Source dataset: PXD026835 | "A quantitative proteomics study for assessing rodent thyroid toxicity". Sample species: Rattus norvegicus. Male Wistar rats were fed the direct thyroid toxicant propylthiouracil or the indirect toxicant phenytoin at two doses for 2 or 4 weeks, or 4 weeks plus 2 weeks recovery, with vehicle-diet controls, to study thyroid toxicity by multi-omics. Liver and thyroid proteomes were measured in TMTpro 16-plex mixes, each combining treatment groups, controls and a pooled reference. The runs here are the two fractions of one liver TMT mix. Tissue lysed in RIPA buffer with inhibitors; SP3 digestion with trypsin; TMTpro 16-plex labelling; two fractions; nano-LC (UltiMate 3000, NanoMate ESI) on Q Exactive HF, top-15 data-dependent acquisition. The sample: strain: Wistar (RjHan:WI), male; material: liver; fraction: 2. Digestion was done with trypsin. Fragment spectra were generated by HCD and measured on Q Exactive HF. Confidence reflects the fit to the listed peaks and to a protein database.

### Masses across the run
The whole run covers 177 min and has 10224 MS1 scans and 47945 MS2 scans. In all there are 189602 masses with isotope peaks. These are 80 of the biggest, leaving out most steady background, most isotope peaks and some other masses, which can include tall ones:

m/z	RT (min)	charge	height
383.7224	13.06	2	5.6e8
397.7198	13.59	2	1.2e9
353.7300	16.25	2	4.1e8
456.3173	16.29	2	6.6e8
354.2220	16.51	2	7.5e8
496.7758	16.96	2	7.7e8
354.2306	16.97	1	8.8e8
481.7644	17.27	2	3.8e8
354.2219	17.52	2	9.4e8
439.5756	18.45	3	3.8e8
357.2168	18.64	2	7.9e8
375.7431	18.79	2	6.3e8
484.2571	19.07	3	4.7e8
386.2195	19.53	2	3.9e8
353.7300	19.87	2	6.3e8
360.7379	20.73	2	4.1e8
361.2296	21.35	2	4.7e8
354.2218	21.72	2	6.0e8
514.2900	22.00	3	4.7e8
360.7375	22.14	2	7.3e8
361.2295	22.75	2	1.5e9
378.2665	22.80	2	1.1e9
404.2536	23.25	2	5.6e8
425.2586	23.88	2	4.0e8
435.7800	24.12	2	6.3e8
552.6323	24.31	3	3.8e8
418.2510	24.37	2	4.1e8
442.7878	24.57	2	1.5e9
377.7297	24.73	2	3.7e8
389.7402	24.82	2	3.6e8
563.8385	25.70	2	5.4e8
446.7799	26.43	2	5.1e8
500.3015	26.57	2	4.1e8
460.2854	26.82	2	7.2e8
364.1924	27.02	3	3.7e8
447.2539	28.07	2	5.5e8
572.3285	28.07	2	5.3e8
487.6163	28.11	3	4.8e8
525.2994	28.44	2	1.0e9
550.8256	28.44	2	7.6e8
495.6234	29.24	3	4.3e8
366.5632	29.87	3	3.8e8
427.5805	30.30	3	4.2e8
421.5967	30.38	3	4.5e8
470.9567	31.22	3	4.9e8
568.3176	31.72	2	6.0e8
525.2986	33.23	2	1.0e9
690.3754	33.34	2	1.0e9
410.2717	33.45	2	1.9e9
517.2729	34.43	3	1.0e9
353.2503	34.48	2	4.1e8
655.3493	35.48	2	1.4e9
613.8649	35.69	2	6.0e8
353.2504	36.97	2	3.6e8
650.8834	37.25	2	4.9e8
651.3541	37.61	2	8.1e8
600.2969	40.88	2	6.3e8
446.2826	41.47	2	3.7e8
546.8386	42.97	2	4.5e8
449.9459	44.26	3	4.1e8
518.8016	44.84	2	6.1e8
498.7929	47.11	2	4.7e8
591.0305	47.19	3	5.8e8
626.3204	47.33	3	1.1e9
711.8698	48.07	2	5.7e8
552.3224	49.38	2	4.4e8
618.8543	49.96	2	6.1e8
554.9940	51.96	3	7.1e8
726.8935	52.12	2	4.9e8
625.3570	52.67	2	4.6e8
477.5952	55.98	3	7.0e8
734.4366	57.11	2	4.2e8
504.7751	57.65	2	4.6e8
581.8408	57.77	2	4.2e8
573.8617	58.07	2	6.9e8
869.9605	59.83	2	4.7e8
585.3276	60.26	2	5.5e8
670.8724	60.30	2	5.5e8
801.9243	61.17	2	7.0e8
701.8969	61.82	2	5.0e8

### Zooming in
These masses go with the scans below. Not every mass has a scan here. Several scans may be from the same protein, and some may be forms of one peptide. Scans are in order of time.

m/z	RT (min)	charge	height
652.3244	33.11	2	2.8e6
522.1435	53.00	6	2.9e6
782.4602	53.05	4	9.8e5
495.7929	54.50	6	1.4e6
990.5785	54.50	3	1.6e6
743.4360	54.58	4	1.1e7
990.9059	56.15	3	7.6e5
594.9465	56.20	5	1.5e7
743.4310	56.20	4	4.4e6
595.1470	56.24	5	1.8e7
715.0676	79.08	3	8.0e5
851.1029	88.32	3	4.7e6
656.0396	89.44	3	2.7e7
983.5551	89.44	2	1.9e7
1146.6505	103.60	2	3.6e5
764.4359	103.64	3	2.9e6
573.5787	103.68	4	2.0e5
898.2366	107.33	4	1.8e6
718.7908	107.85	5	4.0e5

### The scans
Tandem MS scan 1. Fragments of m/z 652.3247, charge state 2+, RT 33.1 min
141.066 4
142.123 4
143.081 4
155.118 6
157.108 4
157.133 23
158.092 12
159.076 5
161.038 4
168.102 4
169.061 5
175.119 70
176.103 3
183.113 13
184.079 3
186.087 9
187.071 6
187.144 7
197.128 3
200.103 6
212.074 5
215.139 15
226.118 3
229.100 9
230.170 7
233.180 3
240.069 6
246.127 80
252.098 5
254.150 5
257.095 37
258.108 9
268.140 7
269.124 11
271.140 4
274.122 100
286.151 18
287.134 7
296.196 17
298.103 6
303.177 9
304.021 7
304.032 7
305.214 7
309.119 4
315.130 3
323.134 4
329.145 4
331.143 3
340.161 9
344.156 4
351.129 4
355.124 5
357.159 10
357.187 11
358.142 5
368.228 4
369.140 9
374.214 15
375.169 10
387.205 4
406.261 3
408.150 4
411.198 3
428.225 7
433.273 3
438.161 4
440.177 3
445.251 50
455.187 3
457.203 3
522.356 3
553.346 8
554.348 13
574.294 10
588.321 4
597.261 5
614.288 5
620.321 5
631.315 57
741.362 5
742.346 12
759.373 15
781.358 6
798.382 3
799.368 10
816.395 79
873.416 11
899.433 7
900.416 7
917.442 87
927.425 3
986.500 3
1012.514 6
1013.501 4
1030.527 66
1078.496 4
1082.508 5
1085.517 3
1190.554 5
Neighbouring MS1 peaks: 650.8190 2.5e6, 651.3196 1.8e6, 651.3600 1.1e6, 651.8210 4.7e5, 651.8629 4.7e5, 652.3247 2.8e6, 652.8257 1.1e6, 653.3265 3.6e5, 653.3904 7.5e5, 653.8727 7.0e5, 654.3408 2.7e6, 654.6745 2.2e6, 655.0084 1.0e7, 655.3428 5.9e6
Proposed sequence: unknown

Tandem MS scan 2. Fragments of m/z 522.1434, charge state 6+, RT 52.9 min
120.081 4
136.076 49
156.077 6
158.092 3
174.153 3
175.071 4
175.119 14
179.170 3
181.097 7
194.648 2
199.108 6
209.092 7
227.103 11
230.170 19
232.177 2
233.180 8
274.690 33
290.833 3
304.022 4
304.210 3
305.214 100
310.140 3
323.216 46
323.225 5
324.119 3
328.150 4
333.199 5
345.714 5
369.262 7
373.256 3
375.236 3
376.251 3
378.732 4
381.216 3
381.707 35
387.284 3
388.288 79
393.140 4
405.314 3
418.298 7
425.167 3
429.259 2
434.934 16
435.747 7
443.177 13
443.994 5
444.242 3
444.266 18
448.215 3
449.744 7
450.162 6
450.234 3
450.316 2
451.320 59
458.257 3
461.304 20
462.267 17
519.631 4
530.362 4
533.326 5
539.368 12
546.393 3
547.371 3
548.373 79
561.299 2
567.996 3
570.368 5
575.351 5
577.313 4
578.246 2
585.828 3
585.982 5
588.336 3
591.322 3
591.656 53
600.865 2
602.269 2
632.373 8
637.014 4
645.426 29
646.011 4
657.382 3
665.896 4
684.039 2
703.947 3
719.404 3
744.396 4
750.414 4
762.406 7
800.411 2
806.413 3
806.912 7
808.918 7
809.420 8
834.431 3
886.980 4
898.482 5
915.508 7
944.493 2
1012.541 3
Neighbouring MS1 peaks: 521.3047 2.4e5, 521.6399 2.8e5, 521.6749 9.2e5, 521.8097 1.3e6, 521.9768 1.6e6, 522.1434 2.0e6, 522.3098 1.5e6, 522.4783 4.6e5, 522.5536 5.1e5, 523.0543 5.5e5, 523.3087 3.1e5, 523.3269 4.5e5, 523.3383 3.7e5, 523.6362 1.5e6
Proposed sequence: [+304.2071]-REGNHK[+304.2071]PETDYLK[+304.2071]PPK[+304.2071] picked at isotope +2
Confidence: near certain, 99%
Fragment ions: {"451.320": "y1", "548.373": "y2", "274.690": "y2++", "645.426": "y3", "323.216": "y3++", "539.368": "y4++", "381.216": "b4++", "898.482": "b5", "449.744": "b5++", "665.896": "b6++", "444.266": "b6+++", "519.631": "b8+++", "886.980": "b10++", "591.656": "b10+++", "646.011": "b11+++", "530.362": "y2-H2O", "744.396": "b4-NH3", "657.382": "b6-NH3++", "199.108": "internal-PE-CO", "209.092": "internal-PE-H2O", "227.103": "internal-PE", "310.140": "internal-PET-H2O", "328.150": "internal-PET", "443.177": "internal-PETD", "546.393": "internal-LK[+304.2071]", "570.368": "internal-HK[+304.2071]", "136.076": "immonium Y", "305.214": "cleaved tag"}

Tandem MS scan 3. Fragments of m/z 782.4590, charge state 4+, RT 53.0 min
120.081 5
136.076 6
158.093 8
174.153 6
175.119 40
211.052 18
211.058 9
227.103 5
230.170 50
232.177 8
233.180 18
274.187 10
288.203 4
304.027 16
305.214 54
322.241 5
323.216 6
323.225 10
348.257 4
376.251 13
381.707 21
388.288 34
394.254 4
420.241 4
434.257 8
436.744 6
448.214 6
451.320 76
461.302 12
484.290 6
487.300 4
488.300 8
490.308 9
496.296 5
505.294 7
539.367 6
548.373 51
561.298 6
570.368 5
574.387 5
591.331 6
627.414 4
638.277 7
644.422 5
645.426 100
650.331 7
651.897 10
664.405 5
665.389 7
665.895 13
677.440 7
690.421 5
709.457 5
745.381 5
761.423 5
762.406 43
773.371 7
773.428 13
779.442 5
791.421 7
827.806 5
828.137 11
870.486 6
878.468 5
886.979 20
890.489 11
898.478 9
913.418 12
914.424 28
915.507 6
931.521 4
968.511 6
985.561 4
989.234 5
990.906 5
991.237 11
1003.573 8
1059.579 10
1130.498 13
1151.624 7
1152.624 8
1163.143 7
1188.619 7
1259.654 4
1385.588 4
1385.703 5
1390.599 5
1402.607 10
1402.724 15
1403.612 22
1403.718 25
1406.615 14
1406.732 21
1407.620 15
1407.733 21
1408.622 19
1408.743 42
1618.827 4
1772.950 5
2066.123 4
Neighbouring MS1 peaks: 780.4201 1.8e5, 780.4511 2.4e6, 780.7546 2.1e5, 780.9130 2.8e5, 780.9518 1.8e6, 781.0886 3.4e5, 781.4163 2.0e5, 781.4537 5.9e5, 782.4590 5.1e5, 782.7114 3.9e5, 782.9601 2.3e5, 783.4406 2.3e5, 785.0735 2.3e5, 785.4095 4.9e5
Proposed sequence: [+304.2071]-REGNHK[+304.2071]PETDYLK[+304.2071]PPK[+304.2071] picked at isotope +1
Confidence: near certain, 99%
Fragment ions: {"451.320": "y1", "548.373": "y2", "645.426": "y3", "323.216": "y3++", "539.367": "y4++", "677.440": "y6++", "490.308": "y7+++", "761.423": "b4", "898.478": "b5", "665.895": "b6++", "1772.950": "b10", "886.979": "b10++", "968.511": "b11++", "827.806": "b13+++", "627.414": "y3-H2O", "878.468": "b10-NH3++", "870.486": "a5", "709.457": "internal-YLK[+304.2071]", "136.076": "immonium Y", "305.214": "cleaved tag", "828.137": "b13+++ isotope"}

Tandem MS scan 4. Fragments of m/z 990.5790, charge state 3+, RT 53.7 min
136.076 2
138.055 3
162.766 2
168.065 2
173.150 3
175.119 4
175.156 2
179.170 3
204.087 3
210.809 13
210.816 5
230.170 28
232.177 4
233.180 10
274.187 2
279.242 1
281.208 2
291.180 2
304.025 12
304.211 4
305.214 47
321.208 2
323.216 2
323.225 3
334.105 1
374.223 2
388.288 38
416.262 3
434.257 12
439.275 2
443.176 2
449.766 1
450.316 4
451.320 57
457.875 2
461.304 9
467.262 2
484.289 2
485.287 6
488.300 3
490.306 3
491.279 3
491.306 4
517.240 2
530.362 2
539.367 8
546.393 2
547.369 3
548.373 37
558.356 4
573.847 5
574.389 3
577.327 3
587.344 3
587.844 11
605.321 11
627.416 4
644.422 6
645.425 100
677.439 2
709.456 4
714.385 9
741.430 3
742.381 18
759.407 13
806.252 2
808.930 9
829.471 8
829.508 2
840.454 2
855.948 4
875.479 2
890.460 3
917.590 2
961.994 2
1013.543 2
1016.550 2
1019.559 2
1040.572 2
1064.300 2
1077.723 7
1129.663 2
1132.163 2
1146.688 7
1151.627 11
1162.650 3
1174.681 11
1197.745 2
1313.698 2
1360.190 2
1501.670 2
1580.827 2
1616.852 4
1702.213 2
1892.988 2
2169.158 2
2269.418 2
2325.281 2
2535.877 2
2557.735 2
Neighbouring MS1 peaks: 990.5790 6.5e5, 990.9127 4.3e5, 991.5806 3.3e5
Proposed sequence: [+304.2071]-EGNHK[+304.2071]PETDYLK[+304.2071]PPK[+304.2071]
Confidence: near certain, 99%
Fragment ions: {"451.320": "y1", "548.373": "y2", "645.425": "y3", "323.216": "y3++", "1077.723": "y4", "539.367": "y4++", "677.439": "y6++", "434.257": "b1", "491.279": "b2", "605.321": "b3", "742.381": "b4", "1174.681": "b5", "587.844": "b5++", "1616.852": "b9", "808.930": "b9++", "890.460": "b10++", "1892.988": "b11", "2325.281": "b12", "530.362": "y2-H2O", "627.416": "y3-H2O", "577.327": "a3", "714.385": "a4", "1146.688": "a5", "443.176": "internal-PETD", "546.393": "internal-LK[+304.2071]", "709.456": "internal-YLK[+304.2071]", "741.430": "internal-GNHK[+304.2071]", "136.076": "immonium Y", "305.214": "cleaved tag"}

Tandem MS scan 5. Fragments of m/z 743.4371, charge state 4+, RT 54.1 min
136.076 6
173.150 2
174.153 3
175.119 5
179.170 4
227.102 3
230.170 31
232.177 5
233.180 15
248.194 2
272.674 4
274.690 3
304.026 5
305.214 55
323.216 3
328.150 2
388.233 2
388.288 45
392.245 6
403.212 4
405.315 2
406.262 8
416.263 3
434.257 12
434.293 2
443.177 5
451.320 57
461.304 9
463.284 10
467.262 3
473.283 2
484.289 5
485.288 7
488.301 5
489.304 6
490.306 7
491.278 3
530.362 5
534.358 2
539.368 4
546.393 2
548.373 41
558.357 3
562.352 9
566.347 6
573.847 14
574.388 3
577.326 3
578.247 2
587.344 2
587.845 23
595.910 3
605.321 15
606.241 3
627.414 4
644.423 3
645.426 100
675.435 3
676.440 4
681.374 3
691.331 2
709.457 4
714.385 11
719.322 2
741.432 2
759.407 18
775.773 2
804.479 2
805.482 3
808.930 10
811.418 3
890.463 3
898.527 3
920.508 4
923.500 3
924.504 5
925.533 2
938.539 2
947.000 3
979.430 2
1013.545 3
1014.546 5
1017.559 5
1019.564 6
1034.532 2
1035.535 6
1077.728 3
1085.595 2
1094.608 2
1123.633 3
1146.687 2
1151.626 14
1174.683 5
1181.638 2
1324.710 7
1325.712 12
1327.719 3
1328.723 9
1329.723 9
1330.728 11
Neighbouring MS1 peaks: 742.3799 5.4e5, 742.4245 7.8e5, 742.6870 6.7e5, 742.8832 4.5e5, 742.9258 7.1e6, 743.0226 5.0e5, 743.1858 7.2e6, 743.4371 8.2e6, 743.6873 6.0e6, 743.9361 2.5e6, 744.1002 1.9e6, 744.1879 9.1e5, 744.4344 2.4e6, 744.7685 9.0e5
Proposed sequence: [+304.2071]-EGNHK[+304.2071]PETDYLK[+304.2071]PPK[+304.2071] picked at isotope +1
Confidence: near certain, 99%
Fragment ions: {"451.320": "y1", "548.373": "y2", "274.690": "y2++", "645.426": "y3", "323.216": "y3++", "1077.728": "y4", "539.368": "y4++", "595.910": "y5++", "490.306": "y7+++", "898.527": "y10++", "434.257": "b1", "491.278": "b2", "605.321": "b3", "1174.683": "b5", "587.845": "b5++", "808.930": "b9++", "890.463": "b10++", "947.000": "b11++", "775.773": "b12+++", "434.293": "y1-NH3", "530.362": "y2-H2O", "627.414": "y3-H2O", "406.262": "a1", "463.284": "a2", "577.326": "a3", "1146.687": "a5", "227.102": "internal-PE", "328.150": "internal-PET", "443.177": "internal-PETD", "546.393": "internal-LK[+304.2071]", "606.241": "internal-PETDY", "709.457": "internal-YLK[+304.2071]", "719.322": "internal-PETDYL", "741.432": "internal-GNHK[+304.2071]", "136.076": "immonium Y", "305.214": "cleaved tag"}

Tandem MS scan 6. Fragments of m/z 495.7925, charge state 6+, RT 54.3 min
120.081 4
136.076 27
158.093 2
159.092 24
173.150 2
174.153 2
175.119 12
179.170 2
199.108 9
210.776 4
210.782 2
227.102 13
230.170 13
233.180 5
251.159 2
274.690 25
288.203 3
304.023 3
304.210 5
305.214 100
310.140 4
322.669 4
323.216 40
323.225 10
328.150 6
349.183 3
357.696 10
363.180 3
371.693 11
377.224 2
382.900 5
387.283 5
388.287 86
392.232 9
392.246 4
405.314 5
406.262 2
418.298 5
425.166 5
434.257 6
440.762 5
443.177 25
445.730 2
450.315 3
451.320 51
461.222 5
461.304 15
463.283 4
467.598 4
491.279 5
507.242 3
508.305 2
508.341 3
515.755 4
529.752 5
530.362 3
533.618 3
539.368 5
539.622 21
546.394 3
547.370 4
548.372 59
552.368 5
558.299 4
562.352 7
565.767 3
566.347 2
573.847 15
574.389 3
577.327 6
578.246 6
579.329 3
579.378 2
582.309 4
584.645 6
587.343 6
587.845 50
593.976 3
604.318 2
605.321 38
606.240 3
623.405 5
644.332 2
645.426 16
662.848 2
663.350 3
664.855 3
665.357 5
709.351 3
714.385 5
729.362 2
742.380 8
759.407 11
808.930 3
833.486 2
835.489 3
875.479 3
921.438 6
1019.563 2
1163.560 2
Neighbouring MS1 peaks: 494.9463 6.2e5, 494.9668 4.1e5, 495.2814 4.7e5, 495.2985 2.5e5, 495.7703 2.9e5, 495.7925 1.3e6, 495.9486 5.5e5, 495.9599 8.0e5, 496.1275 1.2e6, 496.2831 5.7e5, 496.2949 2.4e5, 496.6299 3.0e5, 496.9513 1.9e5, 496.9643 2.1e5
Same neutral mass as scan 4, in a different charge state. The peaks in common include scan 4's b4, b5++, b9++, y1, y2, y3, y3++ and y4++.
Proposed sequence: [+304.2071]-EGNHK[+304.2071]PETDYLK[+304.2071]PPK[+304.2071]
Confidence: near certain, 99%
Fragment ions: {"451.320": "y1", "548.372": "y2", "274.690": "y2++", "645.426": "y3", "323.216": "y3++", "539.368": "y4++", "434.257": "b1", "491.279": "b2", "605.321": "b3", "742.380": "b4", "371.693": "b4++", "587.845": "b5++", "392.232": "b5+++", "467.598": "b7+++", "808.930": "b9++", "539.622": "b9+++", "593.976": "b10+++", "530.362": "y2-H2O", "363.180": "b4-NH3++", "579.329": "b5-NH3++", "406.262": "a1", "463.283": "a2", "577.327": "a3", "714.385": "a4", "199.108": "internal-PE-CO", "227.102": "internal-PE", "310.140": "internal-PET-H2O", "328.150": "internal-PET", "443.177": "internal-PETD", "546.394": "internal-LK[+304.2071]", "606.240": "internal-PETDY", "136.076": "immonium Y", "305.214": "cleaved tag"}

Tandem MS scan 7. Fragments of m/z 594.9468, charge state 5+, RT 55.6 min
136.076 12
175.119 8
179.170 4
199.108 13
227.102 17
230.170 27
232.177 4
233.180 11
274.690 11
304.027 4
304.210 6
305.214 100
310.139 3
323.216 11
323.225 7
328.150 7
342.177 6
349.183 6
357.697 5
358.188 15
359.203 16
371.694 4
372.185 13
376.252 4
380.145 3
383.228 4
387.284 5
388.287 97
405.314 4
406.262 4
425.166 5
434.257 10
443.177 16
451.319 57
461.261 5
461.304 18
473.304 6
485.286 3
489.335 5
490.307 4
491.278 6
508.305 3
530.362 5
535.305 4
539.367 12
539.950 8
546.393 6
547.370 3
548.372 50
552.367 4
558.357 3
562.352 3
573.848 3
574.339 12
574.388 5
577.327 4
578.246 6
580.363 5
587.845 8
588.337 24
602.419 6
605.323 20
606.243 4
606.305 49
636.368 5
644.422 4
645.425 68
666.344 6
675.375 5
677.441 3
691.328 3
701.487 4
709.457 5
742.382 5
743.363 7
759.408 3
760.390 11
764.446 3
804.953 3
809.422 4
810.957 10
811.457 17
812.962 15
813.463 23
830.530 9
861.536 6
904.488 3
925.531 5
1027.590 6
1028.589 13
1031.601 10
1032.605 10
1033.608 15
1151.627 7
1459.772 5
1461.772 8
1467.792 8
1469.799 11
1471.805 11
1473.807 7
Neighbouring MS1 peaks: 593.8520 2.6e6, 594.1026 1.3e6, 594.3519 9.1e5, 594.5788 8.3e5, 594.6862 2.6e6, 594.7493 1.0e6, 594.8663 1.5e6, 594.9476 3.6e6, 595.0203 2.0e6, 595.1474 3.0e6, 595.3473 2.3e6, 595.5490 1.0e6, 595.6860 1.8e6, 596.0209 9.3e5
Against scan 4, this peptide measures about 0.98 Da heavier. Recurring here: scan 4's b1, b2, y1, y2, y3, y3++, y4++ and y6++. Shifted by that mass, divided by the ion's charge: that scan's b3 to 606.305, b4 to 743.363, b5++ to 588.337, b9++ to 809.422.
Proposed sequence: [+304.2071]-EGN[+0.9840]HK[+304.2071]PETDYLK[+304.2071]PPK[+304.2071]
Confidence: very likely, 90%
Fragment ions: {"451.319": "y1", "548.372": "y2", "274.690": "y2++", "645.425": "y3", "323.216": "y3++", "539.367": "y4++", "677.441": "y6++", "490.307": "y7+++", "434.257": "b1", "491.278": "b2", "606.305": "b3", "743.363": "b4", "372.185": "b4++", "588.337": "b5++", "809.422": "b9++", "539.950": "b9+++", "530.362": "y2-H2O", "406.262": "a1", "310.139": "internal-PET-H2O", "328.150": "internal-PET", "380.145": "internal-TDY", "443.177": "internal-PETD", "606.243": "internal-PETDY", "709.457": "internal-YLK[+304.2071]", "136.076": "immonium Y", "305.214": "cleaved tag"}

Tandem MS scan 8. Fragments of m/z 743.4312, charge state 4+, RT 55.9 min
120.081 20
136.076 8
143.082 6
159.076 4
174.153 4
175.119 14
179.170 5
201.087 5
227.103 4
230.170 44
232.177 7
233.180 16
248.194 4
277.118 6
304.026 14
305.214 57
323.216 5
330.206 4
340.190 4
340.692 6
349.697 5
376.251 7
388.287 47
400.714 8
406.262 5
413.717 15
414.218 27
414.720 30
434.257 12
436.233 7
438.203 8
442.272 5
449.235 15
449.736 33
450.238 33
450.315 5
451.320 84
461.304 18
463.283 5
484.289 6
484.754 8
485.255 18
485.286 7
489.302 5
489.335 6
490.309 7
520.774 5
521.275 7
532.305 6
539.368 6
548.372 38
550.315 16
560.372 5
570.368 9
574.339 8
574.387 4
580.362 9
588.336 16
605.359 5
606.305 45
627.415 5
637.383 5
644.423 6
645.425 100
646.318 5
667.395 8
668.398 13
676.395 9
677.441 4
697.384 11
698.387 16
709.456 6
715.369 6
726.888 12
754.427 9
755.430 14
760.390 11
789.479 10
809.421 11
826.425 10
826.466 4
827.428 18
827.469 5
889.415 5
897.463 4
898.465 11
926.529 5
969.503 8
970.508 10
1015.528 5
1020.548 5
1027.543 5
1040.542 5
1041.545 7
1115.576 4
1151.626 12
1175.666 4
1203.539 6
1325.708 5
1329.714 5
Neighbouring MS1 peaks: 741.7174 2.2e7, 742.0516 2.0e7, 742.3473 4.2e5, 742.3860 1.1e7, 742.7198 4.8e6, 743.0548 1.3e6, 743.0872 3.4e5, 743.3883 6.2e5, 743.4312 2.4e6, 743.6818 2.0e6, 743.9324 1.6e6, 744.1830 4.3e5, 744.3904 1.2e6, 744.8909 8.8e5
Same neutral mass as scan 7, in a different charge state and at about the same time. The peaks in common include scan 7's b9++, y1, y2, y3, y3++, y4++, y6++ and y7+++.
Proposed sequence: [+304.2071]-EGN[+0.9840]HK[+304.2071]PETDYLK[+304.2071]PPK[+304.2071]
Confidence: near certain, 98%
Fragment ions: {"451.320": "y1", "548.372": "y2", "645.425": "y3", "323.216": "y3++", "539.368": "y4++", "677.441": "y6++", "490.309": "y7+++", "434.257": "b1", "606.305": "b3", "1175.666": "b5", "588.336": "b5++", "809.421": "b9++", "627.415": "y3-H2O", "406.262": "a1", "463.283": "a2", "709.456": "internal-YLK[+304.2071]", "136.076": "immonium Y", "305.214": "cleaved tag"}

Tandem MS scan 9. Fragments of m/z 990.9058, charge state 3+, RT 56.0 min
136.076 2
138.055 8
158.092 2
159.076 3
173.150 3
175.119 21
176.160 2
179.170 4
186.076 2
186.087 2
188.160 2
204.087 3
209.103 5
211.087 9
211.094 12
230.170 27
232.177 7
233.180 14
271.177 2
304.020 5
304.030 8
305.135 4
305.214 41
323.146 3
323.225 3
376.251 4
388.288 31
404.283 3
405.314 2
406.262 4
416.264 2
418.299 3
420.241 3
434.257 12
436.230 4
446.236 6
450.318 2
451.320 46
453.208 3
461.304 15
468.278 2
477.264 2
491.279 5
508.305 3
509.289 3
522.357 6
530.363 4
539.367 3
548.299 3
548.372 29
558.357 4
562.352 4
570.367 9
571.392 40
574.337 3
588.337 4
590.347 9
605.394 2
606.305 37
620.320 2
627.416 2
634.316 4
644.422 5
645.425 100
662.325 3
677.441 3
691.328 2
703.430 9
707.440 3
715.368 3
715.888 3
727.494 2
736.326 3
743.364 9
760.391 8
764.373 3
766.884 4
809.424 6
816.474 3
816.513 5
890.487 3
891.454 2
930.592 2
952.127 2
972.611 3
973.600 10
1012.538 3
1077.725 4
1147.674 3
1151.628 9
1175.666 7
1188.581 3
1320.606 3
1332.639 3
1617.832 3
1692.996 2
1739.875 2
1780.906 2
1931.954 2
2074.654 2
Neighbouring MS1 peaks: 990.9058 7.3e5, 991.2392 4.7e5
The same neutral mass as scan 8, at another charge and at about the same time. Recurring here: scan 8's b5, b5++, b9++, y1, y2, y3, y4++ and y6++.
Proposed sequence: [+304.2071]-EGN[+0.9840]HK[+304.2071]PETDYLK[+304.2071]PPK[+304.2071]
Confidence: near certain, 99%
Fragment ions: {"451.320": "y1", "548.372": "y2", "645.425": "y3", "1077.725": "y4", "539.367": "y4++", "677.441": "y6++", "434.257": "b1", "491.279": "b2", "606.305": "b3", "743.364": "b4", "1175.666": "b5", "588.337": "b5++", "1617.832": "b9", "809.424": "b9++", "1780.906": "b10", "530.363": "y2-H2O", "627.416": "y3-H2O", "406.262": "a1", "715.368": "a4", "1147.674": "a5", "136.076": "immonium Y", "305.214": "cleaved tag"}

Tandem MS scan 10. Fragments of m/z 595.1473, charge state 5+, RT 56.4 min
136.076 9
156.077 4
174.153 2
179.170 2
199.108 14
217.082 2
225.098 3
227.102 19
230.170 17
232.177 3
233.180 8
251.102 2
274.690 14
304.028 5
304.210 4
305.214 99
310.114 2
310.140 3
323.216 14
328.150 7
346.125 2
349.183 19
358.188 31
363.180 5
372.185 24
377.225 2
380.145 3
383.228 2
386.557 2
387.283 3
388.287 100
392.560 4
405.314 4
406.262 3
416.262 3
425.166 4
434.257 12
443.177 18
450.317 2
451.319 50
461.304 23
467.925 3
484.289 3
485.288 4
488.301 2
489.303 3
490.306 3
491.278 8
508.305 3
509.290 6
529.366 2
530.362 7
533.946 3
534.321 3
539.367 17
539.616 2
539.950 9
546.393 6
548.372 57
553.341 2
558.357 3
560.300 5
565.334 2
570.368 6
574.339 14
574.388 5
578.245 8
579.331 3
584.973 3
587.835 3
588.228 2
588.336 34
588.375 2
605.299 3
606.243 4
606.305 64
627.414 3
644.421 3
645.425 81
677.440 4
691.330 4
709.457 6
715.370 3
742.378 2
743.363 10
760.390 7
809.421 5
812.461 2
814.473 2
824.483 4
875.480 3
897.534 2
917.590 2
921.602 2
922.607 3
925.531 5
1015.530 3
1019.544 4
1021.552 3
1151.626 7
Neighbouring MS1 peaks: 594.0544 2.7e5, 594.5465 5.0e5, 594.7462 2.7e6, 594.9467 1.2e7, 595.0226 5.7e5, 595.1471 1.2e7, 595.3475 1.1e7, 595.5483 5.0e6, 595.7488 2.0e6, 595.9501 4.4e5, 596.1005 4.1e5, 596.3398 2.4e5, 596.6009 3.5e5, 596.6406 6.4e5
Proposed sequence: [+304.2071]-EGN[+0.9840]HK[+304.2071]PETDYLK[+304.2071]PPK[+304.2071] picked at isotope +1
Confidence: very likely, 90%
Fragment ions: {"451.319": "y1", "548.372": "y2", "274.690": "y2++", "645.425": "y3", "323.216": "y3++", "539.367": "y4++", "677.440": "y6++", "490.306": "y7+++", "434.257": "b1", "491.278": "b2", "606.305": "b3", "743.363": "b4", "372.185": "b4++", "588.336": "b5++", "392.560": "b5+++", "467.925": "b7+++", "809.421": "b9++", "539.950": "b9+++", "530.362": "y2-H2O", "627.414": "y3-H2O", "363.180": "b4-H2O++", "579.331": "b5-H2O++", "406.262": "a1", "715.370": "a4", "199.108": "internal-PE-CO", "217.082": "internal-TD", "227.102": "internal-PE", "310.114": "internal-GN[+0.9840]H", "310.140": "internal-PET-H2O", "328.150": "internal-PET", "346.125": "internal-ETD", "380.145": "internal-TDY", "443.177": "internal-PETD", "546.393": "internal-LK[+304.2071]", "570.368": "internal-HK[+304.2071]", "606.243": "internal-PETDY", "709.457": "internal-YLK[+304.2071]", "824.483": "internal-DYLK[+304.2071]", "136.076": "immonium Y", "305.214": "cleaved tag"}

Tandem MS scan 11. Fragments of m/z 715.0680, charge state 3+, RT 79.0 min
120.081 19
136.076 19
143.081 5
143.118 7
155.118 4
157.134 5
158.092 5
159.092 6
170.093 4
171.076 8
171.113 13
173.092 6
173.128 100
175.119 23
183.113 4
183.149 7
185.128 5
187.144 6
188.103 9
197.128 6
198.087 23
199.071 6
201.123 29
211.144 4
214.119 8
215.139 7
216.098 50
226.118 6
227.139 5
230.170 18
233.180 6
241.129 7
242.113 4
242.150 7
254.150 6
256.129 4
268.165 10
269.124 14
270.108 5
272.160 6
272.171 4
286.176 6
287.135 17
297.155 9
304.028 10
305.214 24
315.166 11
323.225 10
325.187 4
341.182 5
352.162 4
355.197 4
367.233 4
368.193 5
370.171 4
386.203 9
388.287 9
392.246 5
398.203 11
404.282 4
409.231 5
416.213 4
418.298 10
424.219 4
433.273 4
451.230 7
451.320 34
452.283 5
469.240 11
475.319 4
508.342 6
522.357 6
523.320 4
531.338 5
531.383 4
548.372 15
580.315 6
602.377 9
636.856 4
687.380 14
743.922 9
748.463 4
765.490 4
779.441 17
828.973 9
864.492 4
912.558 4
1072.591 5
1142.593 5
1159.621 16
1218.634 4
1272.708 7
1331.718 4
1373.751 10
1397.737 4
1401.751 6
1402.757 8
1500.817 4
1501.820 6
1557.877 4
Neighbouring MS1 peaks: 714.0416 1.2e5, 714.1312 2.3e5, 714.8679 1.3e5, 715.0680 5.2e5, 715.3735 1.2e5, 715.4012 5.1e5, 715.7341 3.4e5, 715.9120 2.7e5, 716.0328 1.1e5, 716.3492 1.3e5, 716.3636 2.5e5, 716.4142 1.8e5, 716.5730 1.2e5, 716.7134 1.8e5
Proposed sequence: TVNTAVALTLSC[+57.0215]FGTK[+304.2071]R
Confidence: near certain, 99%
Fragment ions: {"175.119": "y1", "765.490": "y4", "912.558": "y5", "1072.591": "y6", "1159.621": "y7", "580.315": "y7++", "1272.708": "y8", "636.856": "y8++", "1373.751": "y9", "687.380": "y9++", "743.922": "y10++", "1557.877": "y11", "779.441": "y11++", "828.973": "y12++", "864.492": "y13++", "201.123": "b2", "315.166": "b3", "416.213": "b4", "158.092": "y1-NH3", "748.463": "y4-NH3", "1142.593": "y7-NH3", "183.113": "b2-H2O", "297.155": "b3-H2O", "398.203": "b4-H2O", "469.240": "b5-H2O", "173.128": "a2", "242.150": "internal-AVA", "254.150": "internal-TAV-H2O", "268.165": "internal-ALT-H2O", "269.124": "internal-NTA-H2O", "272.160": "internal-TAV", "286.176": "internal-ALT", "287.135": "internal-NTA", "386.203": "internal-VNTA", "120.081": "immonium F", "305.214": "cleaved tag"}

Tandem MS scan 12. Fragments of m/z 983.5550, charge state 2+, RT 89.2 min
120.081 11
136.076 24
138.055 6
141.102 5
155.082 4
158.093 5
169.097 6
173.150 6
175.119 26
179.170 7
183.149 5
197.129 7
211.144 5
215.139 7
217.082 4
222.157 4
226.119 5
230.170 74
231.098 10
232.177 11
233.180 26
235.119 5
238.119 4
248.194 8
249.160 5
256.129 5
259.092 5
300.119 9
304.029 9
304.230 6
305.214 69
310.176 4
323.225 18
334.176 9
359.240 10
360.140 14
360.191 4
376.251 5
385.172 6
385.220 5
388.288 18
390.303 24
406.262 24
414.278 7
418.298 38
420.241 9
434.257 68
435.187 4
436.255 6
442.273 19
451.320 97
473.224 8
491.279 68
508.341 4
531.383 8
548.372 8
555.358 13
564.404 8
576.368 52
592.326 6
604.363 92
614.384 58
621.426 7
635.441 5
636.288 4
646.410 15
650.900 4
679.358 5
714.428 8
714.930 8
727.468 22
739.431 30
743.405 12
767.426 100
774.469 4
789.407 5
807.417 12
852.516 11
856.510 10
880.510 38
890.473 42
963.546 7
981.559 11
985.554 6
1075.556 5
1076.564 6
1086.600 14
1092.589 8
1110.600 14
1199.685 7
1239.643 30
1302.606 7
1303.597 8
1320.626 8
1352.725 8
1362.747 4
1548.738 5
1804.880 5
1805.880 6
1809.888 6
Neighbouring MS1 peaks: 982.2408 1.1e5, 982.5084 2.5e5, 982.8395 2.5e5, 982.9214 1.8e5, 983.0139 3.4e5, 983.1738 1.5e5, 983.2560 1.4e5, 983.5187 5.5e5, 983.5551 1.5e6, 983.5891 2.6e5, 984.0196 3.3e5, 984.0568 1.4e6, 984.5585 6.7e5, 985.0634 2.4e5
Proposed sequence: [+304.2071]-EGLYITEEIYK[+304.2071]
Confidence: near certain, 99%
Fragment ions: {"451.320": "y1", "614.384": "y2", "727.468": "y3", "856.510": "y4", "985.554": "y5", "1086.600": "y6", "1199.685": "y7", "1362.747": "y8", "434.257": "b1", "491.279": "b2", "604.363": "b3", "767.426": "b4", "880.510": "b5", "981.559": "b6", "1110.600": "b7", "1239.643": "b8", "1352.725": "b9", "963.546": "b6-H2O", "1092.589": "b7-H2O", "406.262": "a1", "576.368": "a3", "739.431": "a4", "852.516": "a5", "197.129": "internal-IT-H2O", "215.139": "internal-IT", "231.098": "internal-TE", "259.092": "internal-EE", "334.176": "internal-GLY", "360.140": "internal-TEE", "473.224": "internal-ITEE", "136.076": "immonium Y", "305.214": "cleaved tag"}
Probable second peptide in the scan: [+304.2071]-ILDQGEDFPASELAR, 2+, precursor 983.02. Ions: y1 175.119, y3 359.240, b2 531.383, b3 646.410, y7 743.405, b4 774.469, y8 890.473, b7 1075.556

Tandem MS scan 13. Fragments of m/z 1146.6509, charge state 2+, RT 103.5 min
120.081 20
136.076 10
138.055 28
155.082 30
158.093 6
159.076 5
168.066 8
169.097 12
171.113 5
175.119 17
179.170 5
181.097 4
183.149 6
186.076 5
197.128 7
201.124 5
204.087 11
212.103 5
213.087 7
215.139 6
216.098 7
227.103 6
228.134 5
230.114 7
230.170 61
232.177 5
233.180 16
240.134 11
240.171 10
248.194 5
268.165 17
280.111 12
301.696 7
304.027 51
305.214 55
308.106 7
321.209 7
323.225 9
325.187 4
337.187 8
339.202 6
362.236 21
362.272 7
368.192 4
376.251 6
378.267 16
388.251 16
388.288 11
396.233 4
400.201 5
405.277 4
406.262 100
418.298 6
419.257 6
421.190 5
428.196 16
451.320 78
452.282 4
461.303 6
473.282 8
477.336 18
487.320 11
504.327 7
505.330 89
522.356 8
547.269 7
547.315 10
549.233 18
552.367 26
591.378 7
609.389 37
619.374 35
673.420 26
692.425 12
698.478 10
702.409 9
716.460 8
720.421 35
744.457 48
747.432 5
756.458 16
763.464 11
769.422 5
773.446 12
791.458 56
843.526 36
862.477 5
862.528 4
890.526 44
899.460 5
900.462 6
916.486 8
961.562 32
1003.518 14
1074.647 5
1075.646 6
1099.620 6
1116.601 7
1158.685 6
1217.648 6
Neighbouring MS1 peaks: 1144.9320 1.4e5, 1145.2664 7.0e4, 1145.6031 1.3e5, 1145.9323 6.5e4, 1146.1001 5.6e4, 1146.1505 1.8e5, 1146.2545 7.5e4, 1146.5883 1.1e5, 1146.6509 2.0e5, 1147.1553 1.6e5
Proposed sequence: [+304.2071]-TVNTAVALTLSC[+57.0215]FGTK[+304.2071] picked at isotope +1
Confidence: near certain, 99%
Fragment ions: {"451.320": "y1", "552.367": "y2", "609.389": "y3", "756.458": "y4", "916.486": "y5", "1003.518": "y6", "1116.601": "y7", "1217.648": "y8", "406.262": "b1", "505.330": "b2", "619.374": "b3", "720.421": "b4", "791.458": "b5", "890.526": "b6", "961.562": "b7", "1074.647": "b8", "899.460": "y5-NH3", "487.320": "b2-H2O", "702.409": "b4-H2O", "773.446": "b5-H2O", "378.267": "a1", "477.336": "a2", "591.378": "a3", "692.425": "a4", "763.464": "a5", "862.528": "a6", "159.076": "internal-GT", "171.113": "internal-AV", "197.128": "internal-LT-H2O", "201.124": "internal-LS", "215.139": "internal-LT", "216.098": "internal-NT", "280.111": "internal-C[+57.0215]F-CO", "308.106": "internal-C[+57.0215]F", "120.081": "immonium F", "305.214": "cleaved tag", "900.462": "y5-NH3 isotope", "1075.646": "b8 isotope"}

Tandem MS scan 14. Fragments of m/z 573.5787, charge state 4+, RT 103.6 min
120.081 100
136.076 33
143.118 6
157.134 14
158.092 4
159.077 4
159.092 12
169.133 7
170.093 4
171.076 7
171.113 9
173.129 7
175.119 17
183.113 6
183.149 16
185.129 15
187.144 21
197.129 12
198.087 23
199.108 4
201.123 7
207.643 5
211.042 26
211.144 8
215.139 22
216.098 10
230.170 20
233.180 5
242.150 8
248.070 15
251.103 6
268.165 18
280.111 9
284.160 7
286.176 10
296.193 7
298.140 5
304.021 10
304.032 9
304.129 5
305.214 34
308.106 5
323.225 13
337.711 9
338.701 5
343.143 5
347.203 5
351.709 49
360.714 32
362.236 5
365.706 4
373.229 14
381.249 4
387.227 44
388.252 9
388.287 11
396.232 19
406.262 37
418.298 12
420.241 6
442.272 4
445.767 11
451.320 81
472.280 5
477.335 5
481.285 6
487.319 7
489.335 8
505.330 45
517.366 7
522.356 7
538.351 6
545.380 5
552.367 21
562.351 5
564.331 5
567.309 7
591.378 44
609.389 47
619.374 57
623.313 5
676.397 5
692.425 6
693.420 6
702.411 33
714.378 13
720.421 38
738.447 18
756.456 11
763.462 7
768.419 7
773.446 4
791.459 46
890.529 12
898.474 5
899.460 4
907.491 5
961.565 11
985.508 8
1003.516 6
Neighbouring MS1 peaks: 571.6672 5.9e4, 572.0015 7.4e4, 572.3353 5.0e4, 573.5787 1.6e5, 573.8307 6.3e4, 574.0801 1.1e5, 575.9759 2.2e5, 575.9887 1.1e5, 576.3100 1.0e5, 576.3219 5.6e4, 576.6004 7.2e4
Proposed sequence: [+304.2071]-TVNTAVALTLSC[+57.0215]FGTK[+304.2071]
Confidence: near certain, 99%
Fragment ions: {"451.320": "y1", "552.367": "y2", "609.389": "y3", "756.456": "y4", "1003.516": "y6", "406.262": "b1", "505.330": "b2", "619.374": "b3", "720.421": "b4", "791.459": "b5", "890.529": "b6", "961.565": "b7", "296.193": "y3-H2O++", "738.447": "y4-H2O", "898.474": "y5-H2O", "899.460": "y5-NH3", "985.508": "y6-H2O", "487.319": "b2-H2O", "702.411": "b4-H2O", "773.446": "b5-H2O", "477.335": "a2", "591.378": "a3", "692.425": "a4", "763.462": "a5", "143.118": "internal-AV-CO", "157.134": "internal-AL-CO", "159.077": "internal-GT", "171.113": "internal-AV", "173.129": "internal-LS-CO", "183.113": "internal-LS-H2O", "185.129": "internal-AL", "187.144": "internal-LT-CO", "197.129": "internal-LT-H2O", "198.087": "internal-NT-H2O", "201.123": "internal-LS", "215.139": "internal-LT", "216.098": "internal-NT", "242.150": "internal-AVA", "248.070": "internal-SC[+57.0215]", "268.165": "internal-ALT-H2O", "280.111": "internal-C[+57.0215]F-CO", "286.176": "internal-ALT", "308.106": "internal-C[+57.0215]F", "120.081": "immonium F", "305.214": "cleaved tag"}

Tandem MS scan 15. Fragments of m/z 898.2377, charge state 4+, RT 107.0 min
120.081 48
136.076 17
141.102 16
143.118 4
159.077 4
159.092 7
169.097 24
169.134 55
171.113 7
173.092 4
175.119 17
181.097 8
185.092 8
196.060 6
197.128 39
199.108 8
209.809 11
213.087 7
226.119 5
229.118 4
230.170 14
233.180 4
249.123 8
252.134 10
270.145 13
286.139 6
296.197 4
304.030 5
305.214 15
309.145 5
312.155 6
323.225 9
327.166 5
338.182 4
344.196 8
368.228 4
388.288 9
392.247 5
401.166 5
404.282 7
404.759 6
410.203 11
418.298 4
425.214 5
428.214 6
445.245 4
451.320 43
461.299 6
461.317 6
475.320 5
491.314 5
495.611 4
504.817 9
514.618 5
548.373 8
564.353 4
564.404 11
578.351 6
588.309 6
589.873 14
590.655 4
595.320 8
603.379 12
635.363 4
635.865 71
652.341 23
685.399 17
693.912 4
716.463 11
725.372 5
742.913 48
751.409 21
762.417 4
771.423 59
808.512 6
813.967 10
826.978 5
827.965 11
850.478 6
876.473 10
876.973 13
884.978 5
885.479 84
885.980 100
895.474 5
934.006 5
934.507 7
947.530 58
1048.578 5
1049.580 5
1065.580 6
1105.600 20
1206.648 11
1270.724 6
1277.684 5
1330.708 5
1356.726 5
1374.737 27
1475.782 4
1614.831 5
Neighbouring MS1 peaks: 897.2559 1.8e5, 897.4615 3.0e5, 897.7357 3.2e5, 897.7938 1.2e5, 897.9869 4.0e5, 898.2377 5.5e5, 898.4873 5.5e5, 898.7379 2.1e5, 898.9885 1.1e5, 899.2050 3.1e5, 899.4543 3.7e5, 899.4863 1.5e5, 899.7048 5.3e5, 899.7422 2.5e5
Proposed sequence: [+304.2071]-RPIHLSFDVDGLDPVFTPATGTPVVGGLSYR picked at isotope +2
Confidence: near certain, 99%
Fragment ions: {"175.119": "y1", "338.182": "y2", "425.214": "y3", "595.320": "y5", "652.341": "y6", "751.409": "y7", "850.478": "y8", "947.530": "y9", "1048.578": "y10", "1105.600": "y11", "1206.648": "y12", "1277.684": "y13", "1374.737": "y14", "1475.782": "y15", "461.317": "b1", "808.512": "b4", "404.759": "b4++", "461.299": "b5++", "504.817": "b6++", "578.351": "b7++", "1270.724": "b8", "635.865": "b8++", "685.399": "b9++", "742.913": "b10++", "495.611": "b10+++", "771.423": "b11++", "514.618": "b11+++", "827.965": "b12++", "885.479": "b13++", "590.655": "b13+++", "934.006": "b14++", "1356.726": "y14-H2O", "762.417": "b11-H2O++", "876.473": "b13-H2O++", "876.973": "b13-NH3++", "141.102": "internal-PA-CO", "143.118": "internal-GL-CO", "159.077": "internal-TG", "169.097": "internal-PA", "169.134": "internal-PV-CO", "171.113": "internal-GL", "173.092": "internal-AT", "181.097": "internal-TP-H2O", "185.092": "internal-DP-CO", "197.128": "internal-PV", "199.108": "internal-TP", "213.087": "internal-DP", "229.118": "internal-LD", "249.123": "internal-FT", "252.134": "internal-TPA-H2O", "270.145": "internal-TPA", "286.139": "internal-DGL", "296.197": "internal-PVV", "312.155": "internal-DPV", "327.166": "internal-PATG", "344.196": "internal-PVF", "401.166": "internal-DGLD", "428.214": "internal-PATGT", "445.245": "internal-PVFT", "120.081": "immonium F", "136.076": "immonium Y", "305.214": "cleaved tag", "885.980": "b13++ isotope", "934.507": "b14++ isotope", "1049.580": "y10 isotope"}

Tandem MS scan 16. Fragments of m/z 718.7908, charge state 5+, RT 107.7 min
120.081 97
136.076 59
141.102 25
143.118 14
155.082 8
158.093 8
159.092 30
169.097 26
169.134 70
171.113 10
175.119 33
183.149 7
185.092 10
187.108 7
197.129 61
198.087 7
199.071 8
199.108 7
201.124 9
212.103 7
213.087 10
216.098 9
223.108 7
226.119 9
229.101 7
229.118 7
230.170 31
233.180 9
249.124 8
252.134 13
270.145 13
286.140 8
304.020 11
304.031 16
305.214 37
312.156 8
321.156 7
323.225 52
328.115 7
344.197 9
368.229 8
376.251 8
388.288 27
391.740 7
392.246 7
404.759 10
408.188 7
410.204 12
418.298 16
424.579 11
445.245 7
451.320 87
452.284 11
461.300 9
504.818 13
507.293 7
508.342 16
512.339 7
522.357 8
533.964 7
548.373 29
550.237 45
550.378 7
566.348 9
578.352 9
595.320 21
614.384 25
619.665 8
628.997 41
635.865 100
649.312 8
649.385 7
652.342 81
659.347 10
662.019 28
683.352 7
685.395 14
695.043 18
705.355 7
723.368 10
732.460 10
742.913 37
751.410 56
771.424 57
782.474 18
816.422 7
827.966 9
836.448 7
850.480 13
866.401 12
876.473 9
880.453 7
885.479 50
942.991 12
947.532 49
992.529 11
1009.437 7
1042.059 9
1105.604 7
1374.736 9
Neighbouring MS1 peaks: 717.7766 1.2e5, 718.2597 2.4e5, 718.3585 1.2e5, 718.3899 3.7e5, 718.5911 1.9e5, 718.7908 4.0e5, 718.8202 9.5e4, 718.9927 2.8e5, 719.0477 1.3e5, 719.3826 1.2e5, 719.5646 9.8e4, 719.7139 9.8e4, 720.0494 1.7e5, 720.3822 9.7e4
Proposed sequence: [+304.2071]-RPIHLSFDVDGLDPVFTPATGTPVVGGLSYR picked at isotope +2
Confidence: near certain, 99%
Fragment ions: {"175.119": "y1", "595.320": "y5", "652.342": "y6", "751.410": "y7", "850.480": "y8", "947.532": "y9", "1105.604": "y11", "1374.736": "y14", "404.759": "b4++", "461.300": "b5++", "504.818": "b6++", "578.352": "b7++", "635.865": "b8++", "685.395": "b9++", "742.913": "b10++", "771.424": "b11++", "827.966": "b12++", "885.479": "b13++", "158.093": "y1-NH3", "321.156": "y2-NH3", "408.188": "y3-NH3", "876.473": "b13-H2O++", "252.134": "internal-TPA-H2O", "270.145": "internal-TPA", "286.140": "internal-DGL", "312.156": "internal-DPV", "344.197": "internal-PVF", "445.245": "internal-PVFT", "120.081": "immonium F", "136.076": "immonium Y", "305.214": "cleaved tag"}

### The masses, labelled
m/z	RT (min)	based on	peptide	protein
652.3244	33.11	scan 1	no label	-
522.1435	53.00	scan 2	[+304.2071]-REGNHK[+304.2071]PETDYLK[+304.2071]PPK[+304.2071] picked at isotope +2	Arg1
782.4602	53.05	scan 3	[+304.2071]-REGNHK[+304.2071]PETDYLK[+304.2071]PPK[+304.2071] picked at isotope +1	Arg1
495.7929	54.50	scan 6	[+304.2071]-EGNHK[+304.2071]PETDYLK[+304.2071]PPK[+304.2071]	Arg1
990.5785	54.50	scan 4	[+304.2071]-EGNHK[+304.2071]PETDYLK[+304.2071]PPK[+304.2071]	Arg1
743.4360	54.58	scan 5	[+304.2071]-EGNHK[+304.2071]PETDYLK[+304.2071]PPK[+304.2071] picked at isotope +1	Arg1
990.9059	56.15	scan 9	[+304.2071]-EGN[+0.9840]HK[+304.2071]PETDYLK[+304.2071]PPK[+304.2071]	Arg1
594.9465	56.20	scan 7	[+304.2071]-EGN[+0.9840]HK[+304.2071]PETDYLK[+304.2071]PPK[+304.2071]	Arg1
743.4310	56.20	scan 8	[+304.2071]-EGN[+0.9840]HK[+304.2071]PETDYLK[+304.2071]PPK[+304.2071]	Arg1
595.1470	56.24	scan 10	[+304.2071]-EGN[+0.9840]HK[+304.2071]PETDYLK[+304.2071]PPK[+304.2071] picked at isotope +1	Arg1
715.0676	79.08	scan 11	TVNTAVALTLSC[+57.0215]FGTK[+304.2071]R	Arg1
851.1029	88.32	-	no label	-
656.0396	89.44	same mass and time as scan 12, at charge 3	[+304.2071]-EGLYITEEIYK[+304.2071]	Arg1
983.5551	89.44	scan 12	[+304.2071]-EGLYITEEIYK[+304.2071]	Arg1
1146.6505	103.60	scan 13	[+304.2071]-TVNTAVALTLSC[+57.0215]FGTK[+304.2071] picked at isotope +1	Arg1
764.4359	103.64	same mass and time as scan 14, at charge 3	[+304.2071]-TVNTAVALTLSC[+57.0215]FGTK[+304.2071]	Arg1
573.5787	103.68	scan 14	[+304.2071]-TVNTAVALTLSC[+57.0215]FGTK[+304.2071]	Arg1
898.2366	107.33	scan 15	[+304.2071]-RPIHLSFDVDGLDPVFTPATGTPVVGGLSYR picked at isotope +2	Arg1
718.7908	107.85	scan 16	[+304.2071]-RPIHLSFDVDGLDPVFTPATGTPVVGGLSYR picked at isotope +2	Arg1

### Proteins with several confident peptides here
- Scans 2, 3, 4, 5, 6, 7, 8, 9, 10, 11, 12, 13, 14, 15 and 16: 6 peptides of Arginase-1 (Arg1, P07824). These scans cover residues 225-266 and 292-323 of its 323 residues.